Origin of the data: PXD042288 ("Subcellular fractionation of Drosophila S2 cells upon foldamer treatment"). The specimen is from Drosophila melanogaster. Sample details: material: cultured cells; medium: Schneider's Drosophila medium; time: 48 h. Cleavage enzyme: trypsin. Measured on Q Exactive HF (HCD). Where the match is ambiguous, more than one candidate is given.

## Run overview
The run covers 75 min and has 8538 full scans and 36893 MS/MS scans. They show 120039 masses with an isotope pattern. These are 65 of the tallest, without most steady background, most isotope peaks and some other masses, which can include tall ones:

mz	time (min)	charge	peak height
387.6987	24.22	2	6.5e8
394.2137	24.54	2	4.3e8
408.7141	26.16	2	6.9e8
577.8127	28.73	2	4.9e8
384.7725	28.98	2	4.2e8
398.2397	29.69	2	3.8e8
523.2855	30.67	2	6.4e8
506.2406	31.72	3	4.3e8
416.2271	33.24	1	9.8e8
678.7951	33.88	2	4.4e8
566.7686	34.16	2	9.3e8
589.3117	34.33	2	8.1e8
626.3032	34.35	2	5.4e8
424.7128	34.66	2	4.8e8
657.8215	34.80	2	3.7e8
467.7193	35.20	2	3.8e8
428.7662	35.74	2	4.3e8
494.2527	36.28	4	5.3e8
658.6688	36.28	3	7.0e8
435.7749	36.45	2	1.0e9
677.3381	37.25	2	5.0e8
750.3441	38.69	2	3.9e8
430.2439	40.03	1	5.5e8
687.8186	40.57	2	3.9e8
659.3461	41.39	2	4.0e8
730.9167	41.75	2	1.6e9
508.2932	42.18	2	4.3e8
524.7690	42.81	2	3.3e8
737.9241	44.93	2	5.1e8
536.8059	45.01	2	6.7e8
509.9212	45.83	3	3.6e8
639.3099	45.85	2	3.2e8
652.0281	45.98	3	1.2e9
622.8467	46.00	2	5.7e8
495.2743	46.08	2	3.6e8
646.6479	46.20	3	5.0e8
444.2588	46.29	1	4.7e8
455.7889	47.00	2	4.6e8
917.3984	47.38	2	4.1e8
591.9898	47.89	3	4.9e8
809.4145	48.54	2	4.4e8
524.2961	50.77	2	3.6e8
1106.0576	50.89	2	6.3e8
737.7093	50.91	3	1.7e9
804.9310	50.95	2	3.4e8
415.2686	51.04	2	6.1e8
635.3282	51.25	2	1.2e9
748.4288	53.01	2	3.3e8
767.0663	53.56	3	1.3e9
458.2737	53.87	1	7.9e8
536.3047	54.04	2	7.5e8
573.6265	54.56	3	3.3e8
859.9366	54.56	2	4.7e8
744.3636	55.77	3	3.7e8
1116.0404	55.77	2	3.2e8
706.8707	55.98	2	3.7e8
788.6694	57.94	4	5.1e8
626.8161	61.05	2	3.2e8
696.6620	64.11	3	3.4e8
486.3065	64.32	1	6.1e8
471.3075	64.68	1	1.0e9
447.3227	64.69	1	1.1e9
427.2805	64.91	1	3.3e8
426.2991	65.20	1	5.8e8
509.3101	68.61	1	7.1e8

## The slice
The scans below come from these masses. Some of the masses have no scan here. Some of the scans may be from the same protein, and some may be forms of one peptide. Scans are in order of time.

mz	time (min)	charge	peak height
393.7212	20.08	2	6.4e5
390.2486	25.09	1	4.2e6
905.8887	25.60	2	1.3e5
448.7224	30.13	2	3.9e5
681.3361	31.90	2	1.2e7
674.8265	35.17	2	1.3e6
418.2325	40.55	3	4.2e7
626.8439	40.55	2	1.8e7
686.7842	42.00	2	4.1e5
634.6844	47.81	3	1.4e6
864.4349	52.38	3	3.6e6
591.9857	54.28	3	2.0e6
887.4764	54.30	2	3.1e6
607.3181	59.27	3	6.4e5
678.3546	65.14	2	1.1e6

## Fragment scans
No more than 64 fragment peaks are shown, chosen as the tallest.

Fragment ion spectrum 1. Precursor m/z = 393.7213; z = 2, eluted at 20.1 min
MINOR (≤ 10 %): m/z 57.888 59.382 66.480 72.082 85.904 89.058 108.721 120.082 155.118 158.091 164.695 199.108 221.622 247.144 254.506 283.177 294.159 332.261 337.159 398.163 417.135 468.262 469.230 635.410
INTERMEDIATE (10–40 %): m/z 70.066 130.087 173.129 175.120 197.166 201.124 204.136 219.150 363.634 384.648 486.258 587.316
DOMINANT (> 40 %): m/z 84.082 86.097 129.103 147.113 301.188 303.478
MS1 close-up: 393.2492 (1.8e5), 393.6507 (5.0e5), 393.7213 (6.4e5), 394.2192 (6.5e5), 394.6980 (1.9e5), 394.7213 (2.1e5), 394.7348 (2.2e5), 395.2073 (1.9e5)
Possible identities:
#1 KLEDPGK [0.35]
Explained peaks:
147.113 → y1
204.136 → y2
301.188 → y3
486.258 → b4
129.103 → y1-H2O
130.087 → y1-NH3
283.177 → y3-H2O
469.230 → b4-NH3
70.066 → immonium P
84.082 → immonium K-NH3
86.097 → immonium L/I

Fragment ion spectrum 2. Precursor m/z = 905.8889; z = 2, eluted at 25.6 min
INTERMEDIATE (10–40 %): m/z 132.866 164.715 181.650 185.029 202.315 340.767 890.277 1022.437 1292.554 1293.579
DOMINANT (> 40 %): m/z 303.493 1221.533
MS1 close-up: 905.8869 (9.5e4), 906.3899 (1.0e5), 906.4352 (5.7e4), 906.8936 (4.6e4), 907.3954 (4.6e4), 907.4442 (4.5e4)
Possible identities:
#1 SSNTEAAQDTAEESQSR [0.60]
Explained peaks:
1022.437 → y9
1221.533 → y11
1292.554 → y12

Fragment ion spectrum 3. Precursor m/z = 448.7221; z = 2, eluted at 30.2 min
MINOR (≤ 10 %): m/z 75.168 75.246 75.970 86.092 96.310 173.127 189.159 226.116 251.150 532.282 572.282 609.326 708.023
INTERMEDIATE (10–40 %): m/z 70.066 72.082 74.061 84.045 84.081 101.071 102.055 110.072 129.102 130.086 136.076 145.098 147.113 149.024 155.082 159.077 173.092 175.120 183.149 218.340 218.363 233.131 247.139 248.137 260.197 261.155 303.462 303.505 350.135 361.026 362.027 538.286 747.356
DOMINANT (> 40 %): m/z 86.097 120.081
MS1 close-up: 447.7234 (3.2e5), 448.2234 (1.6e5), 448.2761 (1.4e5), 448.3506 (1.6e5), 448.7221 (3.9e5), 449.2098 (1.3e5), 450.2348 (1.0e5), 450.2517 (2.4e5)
Possible identities:
#1 TEQYDLK [0.40]
Explained peaks:
147.113 → y1
260.197 → y2
538.286 → y4
129.102 → y1-H2O
130.086 → y1-NH3
74.061 → a1
84.045 → immonium E-H2O
84.081 → immonium K-NH3
86.097 → immonium L/I
101.071 → immonium Q
102.055 → immonium E
136.076 → immonium Y

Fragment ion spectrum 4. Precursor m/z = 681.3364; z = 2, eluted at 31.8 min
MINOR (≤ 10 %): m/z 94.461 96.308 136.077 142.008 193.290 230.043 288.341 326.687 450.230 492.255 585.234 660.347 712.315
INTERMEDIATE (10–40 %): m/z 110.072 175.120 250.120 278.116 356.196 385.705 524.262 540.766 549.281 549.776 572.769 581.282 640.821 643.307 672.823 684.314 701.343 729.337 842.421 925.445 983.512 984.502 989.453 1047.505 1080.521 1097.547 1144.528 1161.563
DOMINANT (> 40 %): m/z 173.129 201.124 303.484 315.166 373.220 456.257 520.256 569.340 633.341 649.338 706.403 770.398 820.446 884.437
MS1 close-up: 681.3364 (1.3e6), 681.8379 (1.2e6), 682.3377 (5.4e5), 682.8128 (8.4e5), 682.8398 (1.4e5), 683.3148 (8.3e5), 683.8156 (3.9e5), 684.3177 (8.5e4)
Possible identities:
#1 SLNYNHLM[+15.9949]PTR [0.99]
Explained peaks:
175.120 → y1
373.220 → y3
520.256 → y4
633.341 → y5
770.398 → y6
385.705 → y6²⁺
884.437 → y7
1047.505 → y8
524.262 → y8²⁺
1161.563 → y9
581.282 → y9²⁺
201.124 → b2
315.166 → b3
729.337 → b6
842.421 → b7
989.453 → b8
356.196 → y3-NH3
456.257 → y4-CH4SO
569.340 → y5-CH4SO
706.403 → y6-CH4SO
820.446 → y7-CH4SO
983.512 → y8-CH4SO
492.255 → y8-CH4SO²⁺
1097.547 → y9-CH4SO
1144.528 → y9-NH3
549.281 → y9-CH4SO²⁺
572.769 → y9-NH3²⁺
712.315 → b6-NH3
173.129 → a2
701.343 → a6
649.338 → p-CH4SO²⁺
672.823 → p-NH3²⁺
250.120 → internal NY-CO
278.116 → internal NY
110.072 → immonium H
136.077 → immonium Y

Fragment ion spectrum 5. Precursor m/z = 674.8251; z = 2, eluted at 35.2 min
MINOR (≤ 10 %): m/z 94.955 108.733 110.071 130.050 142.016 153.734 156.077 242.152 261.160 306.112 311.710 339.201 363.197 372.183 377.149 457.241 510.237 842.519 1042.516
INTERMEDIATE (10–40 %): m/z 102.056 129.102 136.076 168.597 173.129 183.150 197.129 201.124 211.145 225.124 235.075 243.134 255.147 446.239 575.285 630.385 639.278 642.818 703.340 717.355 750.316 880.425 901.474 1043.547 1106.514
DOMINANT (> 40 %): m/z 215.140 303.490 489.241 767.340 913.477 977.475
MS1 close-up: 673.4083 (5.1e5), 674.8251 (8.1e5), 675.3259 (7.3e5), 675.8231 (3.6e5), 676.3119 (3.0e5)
Possible identities:
#1 ELEPLQEM[+15.9949]TSR [0.99]
Explained peaks:
363.197 → y3
510.237 → y4
639.278 → y5
767.340 → y6
880.425 → y7
977.475 → y8
489.241 → y8²⁺
1106.514 → y9
243.134 → b2
372.183 → b3
446.239 → y4-CH4SO
575.285 → y5-CH4SO
703.340 → y6-CH4SO
750.316 → y6-NH3
913.477 → y8-CH4SO
457.241 → y8-CH4SO²⁺
1042.516 → y9-CH4SO
225.124 → b2-H2O
102.056 → a1
215.140 → a2
183.150 → internal PL-CO
211.145 → internal PL
242.152 → internal LQ
339.201 → internal PLQ

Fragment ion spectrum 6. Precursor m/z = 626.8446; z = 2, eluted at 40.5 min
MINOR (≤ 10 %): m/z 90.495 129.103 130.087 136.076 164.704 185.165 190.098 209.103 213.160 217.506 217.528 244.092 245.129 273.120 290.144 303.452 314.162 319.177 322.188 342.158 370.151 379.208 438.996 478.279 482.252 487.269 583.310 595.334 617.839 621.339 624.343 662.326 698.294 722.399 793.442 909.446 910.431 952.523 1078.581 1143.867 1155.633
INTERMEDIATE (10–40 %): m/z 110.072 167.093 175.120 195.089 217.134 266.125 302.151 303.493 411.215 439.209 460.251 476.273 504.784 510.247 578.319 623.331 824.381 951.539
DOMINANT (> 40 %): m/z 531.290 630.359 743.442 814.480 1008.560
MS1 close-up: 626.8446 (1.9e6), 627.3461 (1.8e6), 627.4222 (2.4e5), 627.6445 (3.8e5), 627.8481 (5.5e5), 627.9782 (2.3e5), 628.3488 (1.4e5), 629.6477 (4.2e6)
Possible identities:
#1 PFGHALVAGIDR [0.99]
Explained peaks:
175.120 → y1
290.144 → y2
460.251 → y4
531.290 → y5
630.359 → y6
743.442 → y7
814.480 → y8
951.539 → y9
476.273 → y9²⁺
1008.560 → y10
504.784 → y10²⁺
1155.633 → y11
578.319 → y11²⁺
245.129 → b2
302.151 → b3
439.209 → b4
510.247 → b5
623.331 → b6
722.399 → b7
793.442 → b8
273.120 → y2-NH3
217.134 → a2
411.215 → a4
482.252 → a5
595.334 → a6
617.839 → p-H2O²⁺
167.093 → internal GH-CO
185.165 → internal LV-CO
195.089 → internal GH
209.103 → internal HA
213.160 → internal LV
266.125 → internal GHA
322.188 → internal HAL
342.158 → internal FGH
379.208 → internal GHAL
110.072 → immonium H

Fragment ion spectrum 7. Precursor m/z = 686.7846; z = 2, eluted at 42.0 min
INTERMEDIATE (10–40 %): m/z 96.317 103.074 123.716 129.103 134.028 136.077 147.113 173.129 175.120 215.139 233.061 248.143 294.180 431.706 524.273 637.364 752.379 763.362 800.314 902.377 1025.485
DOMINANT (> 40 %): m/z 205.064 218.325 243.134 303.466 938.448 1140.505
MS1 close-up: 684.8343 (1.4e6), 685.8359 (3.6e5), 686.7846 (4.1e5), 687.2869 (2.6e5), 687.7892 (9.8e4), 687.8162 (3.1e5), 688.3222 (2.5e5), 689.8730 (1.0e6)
Possible identities:
#1 AC[+58.0055]DSGEDLTEFK [0.90]
Explained peaks:
147.113 → y1
294.180 → y2
524.273 → y4
637.364 → y5
752.379 → y6
938.448 → y8
1025.485 → y9
1140.505 → y10
233.061 → b2
129.103 → y1-H2O
205.064 → a2
215.139 → internal LT

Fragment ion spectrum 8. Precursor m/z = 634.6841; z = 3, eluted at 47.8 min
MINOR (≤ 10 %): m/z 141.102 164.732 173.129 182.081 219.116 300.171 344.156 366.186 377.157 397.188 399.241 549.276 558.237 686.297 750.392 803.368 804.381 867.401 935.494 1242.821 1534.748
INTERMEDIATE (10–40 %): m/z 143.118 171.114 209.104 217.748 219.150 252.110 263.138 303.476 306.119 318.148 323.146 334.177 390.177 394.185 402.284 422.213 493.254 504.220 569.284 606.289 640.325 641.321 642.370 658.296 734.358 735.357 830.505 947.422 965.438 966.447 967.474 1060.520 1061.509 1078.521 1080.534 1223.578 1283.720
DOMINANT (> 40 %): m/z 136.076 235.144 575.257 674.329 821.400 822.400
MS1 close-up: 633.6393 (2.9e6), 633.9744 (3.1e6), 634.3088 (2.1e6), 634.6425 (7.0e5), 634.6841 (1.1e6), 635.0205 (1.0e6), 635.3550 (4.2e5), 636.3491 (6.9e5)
Possible identities:
#1 AVM[+15.9949]VTTPQEVSLLDVRK [0.55]
Explained peaks:
402.284 → y3
830.505 → y7
1283.720 → y11
642.370 → y11²⁺
171.114 → b2
318.148 → b3
143.118 → a2
Probably co-isolated: YVAGSAGAGSGSLFVANHAY, 3+, precursor 633.64. Ions: y1 182.081, b2 263.138, b3 334.177, y3 390.177, y4 504.220, y5 575.257, b7 606.289, y6 674.329, b12 965.438, b13 1078.521

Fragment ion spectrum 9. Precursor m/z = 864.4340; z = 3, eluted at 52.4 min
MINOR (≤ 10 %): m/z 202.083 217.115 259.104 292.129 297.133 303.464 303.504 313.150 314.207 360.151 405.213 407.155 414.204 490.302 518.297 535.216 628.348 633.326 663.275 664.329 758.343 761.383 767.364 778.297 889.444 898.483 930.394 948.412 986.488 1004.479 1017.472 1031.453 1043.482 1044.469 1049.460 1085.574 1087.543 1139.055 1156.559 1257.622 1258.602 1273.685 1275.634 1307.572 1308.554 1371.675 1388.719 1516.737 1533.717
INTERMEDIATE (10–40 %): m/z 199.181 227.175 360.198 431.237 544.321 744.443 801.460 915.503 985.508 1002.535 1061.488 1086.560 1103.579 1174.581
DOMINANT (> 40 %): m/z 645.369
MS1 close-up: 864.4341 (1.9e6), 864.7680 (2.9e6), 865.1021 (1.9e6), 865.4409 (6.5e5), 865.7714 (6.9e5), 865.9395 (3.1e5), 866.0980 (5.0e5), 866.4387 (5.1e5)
Possible identities: unknown

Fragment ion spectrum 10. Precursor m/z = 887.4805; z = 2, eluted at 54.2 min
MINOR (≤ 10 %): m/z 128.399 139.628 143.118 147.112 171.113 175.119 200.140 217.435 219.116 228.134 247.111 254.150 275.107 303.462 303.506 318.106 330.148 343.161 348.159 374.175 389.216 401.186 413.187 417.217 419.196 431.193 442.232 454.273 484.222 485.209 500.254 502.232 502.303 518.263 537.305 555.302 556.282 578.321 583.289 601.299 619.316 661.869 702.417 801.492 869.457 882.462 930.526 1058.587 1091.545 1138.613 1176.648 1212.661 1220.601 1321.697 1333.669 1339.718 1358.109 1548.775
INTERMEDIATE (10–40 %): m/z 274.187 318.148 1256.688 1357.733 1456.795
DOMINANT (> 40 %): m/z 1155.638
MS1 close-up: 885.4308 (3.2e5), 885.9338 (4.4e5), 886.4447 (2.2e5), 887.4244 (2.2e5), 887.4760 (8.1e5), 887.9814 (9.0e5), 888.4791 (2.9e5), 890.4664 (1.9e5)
Possible identities:
#1 AVM[+15.9949]VTTPQEVSLLDVR [0.90]
Explained peaks:
175.119 → y1
274.187 → y2
389.216 → y3
502.303 → y4
702.417 → y6
801.492 → y7
930.526 → y8
1058.587 → y9
1155.638 → y10
578.321 → y10²⁺
1256.688 → y11
1357.733 → y12
1456.795 → y13
171.113 → b2
318.148 → b3
417.217 → b4
518.263 → b5
619.316 → b6
1138.613 → y10-NH3
1339.718 → y12-H2O
254.150 → b3-CH4SO
500.254 → b5-H2O
601.299 → b6-H2O
143.118 → a2
219.116 → internal VM[+15.9949]-CO
247.111 → internal VM[+15.9949]
330.148 → internal M[+15.9949]VT-H2O
348.159 → internal M[+15.9949]VT

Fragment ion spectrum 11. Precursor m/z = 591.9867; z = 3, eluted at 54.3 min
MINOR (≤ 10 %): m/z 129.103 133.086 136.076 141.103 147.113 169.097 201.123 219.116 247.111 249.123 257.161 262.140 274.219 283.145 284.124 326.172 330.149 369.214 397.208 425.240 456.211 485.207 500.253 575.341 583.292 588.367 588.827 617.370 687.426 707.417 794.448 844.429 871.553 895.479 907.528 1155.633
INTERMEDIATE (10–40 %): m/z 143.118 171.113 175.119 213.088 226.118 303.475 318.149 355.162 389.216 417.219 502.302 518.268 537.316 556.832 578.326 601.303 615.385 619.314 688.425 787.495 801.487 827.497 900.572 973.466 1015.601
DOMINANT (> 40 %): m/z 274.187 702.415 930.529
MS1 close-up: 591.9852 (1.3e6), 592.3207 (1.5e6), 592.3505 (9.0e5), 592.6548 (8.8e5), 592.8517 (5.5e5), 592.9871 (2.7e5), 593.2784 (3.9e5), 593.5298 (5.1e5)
Same neutral mass as scan 10, in a different charge state and at about the same time. Recurring here: that scan's y2, y3, y4, y6, y7, y8, y10 and y10²⁺.
Possible identities:
#1 AVM[+15.9949]VTTPQEVSLLDVR [0.99]
Explained peaks:
175.119 → y1
274.187 → y2
389.216 → y3
502.302 → y4
615.385 → y5
702.415 → y6
801.487 → y7
930.529 → y8
1155.633 → y10
578.326 → y10²⁺
171.113 → b2
318.149 → b3
417.219 → b4
518.268 → b5
619.314 → b6
844.429 → b8
973.466 → b9
257.161 → y2-NH3
500.253 → b5-H2O
601.303 → b6-H2O
143.118 → a2
201.123 → internal VT
219.116 → internal VM[+15.9949]-CO
226.118 → internal PQ
247.111 → internal VM[+15.9949]
355.162 → internal PQE
456.211 → internal TPQE

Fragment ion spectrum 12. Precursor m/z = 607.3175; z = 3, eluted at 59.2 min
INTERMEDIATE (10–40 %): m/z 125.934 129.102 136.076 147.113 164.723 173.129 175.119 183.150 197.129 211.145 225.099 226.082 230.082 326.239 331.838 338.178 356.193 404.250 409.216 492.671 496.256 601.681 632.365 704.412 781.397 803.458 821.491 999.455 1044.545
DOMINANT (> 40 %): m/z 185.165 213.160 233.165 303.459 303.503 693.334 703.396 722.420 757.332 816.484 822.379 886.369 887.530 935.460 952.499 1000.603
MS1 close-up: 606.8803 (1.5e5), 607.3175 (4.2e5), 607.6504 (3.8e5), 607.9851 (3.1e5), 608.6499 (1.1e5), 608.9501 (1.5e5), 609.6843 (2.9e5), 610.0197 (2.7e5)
Possible identities:
#1 QNIPIVGVIENM[+15.9949]SSFR [0.99]
Explained peaks:
175.119 → y1
409.216 → y3
496.256 → y4
757.332 → y6
886.369 → y7
999.455 → y8
356.193 → b3
722.420 → b7
821.491 → b8
693.334 → y6-CH4SO
822.379 → y7-CH4SO
935.460 → y8-CH4SO
225.099 → b2-H2O
226.082 → b2-NH3
338.178 → b3-H2O
704.412 → b7-H2O

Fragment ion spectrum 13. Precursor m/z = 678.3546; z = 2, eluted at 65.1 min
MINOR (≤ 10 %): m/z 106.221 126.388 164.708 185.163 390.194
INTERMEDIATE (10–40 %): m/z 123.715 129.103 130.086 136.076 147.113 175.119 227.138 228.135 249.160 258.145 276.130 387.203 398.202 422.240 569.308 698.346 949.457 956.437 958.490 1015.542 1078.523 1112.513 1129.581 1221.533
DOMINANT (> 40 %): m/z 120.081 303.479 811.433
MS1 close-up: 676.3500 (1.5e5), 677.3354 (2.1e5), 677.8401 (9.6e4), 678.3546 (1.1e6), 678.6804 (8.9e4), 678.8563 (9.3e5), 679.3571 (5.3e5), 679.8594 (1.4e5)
Possible identities:
#1 [+42.0106]-ALNGFLEFFQK [0.99]
Explained peaks:
147.113 → y1
422.240 → y3
569.308 → y4
698.346 → y5
811.433 → y6
958.490 → y7
1129.581 → y9
227.138 → b2
398.202 → b4
129.103 → y1-H2O
130.086 → y1-NH3
258.145 → y2-NH3
228.135 → internal LN
120.081 → immonium F

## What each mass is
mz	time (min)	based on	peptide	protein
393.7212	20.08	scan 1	KLEDPGK (only a guess)	Nubp1, if the peptide is right
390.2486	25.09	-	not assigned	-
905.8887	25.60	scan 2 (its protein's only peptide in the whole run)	SSNTEAAQDTAEESQSR (uncertain)	blp, if the peptide is right (rests on one peptide)
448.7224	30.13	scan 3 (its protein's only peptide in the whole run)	TEQYDLK (only a guess)	Sema1b, if the peptide is right (rests on one peptide)
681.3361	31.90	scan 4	SLNYNHLM[+15.9949]PTR	RpL27
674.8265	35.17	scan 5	ELEPLQEM[+15.9949]TSR	Mob3
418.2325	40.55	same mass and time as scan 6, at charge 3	PFGHALVAGIDR	RpL27
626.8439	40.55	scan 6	PFGHALVAGIDR	RpL27
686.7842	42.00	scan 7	AC[+58.0055]DSGEDLTEFK	Nubp1
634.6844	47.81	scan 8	AVM[+15.9949]VTTPQEVSLLDVRK (uncertain)	Nubp1, if the peptide is right
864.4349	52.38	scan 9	not assigned	-
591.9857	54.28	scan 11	AVM[+15.9949]VTTPQEVSLLDVR	Nubp1
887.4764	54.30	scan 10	AVM[+15.9949]VTTPQEVSLLDVR	Nubp1
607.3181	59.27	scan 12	QNIPIVGVIENM[+15.9949]SSFR	Nubp1
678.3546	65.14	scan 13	[+42.0106]-ALNGFLEFFQK	Mob3

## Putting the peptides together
- Scans 4 and 6: 2 peptides of 60S ribosomal protein L27 (RpL27, Q9VBN5). These scans cover residues 37-48 and 74-84 of its 135 residues.
- Scans 5 and 13: 2 peptides of MOB kinase activator-like 3 (Mob3, Q9VL13). These scans cover residues 2-12 and 204-214 of its 220 residues.
- Scans 7, 10, 11 and 12: 3 peptides of Cytosolic Fe-S cluster assembly factor Nubp1 homolog (Nubp1, Q9VJI9). These scans cover residues 200-215, 224-239 and 281-292 of its 311 residues. Scans 1 and 8 may belong here too.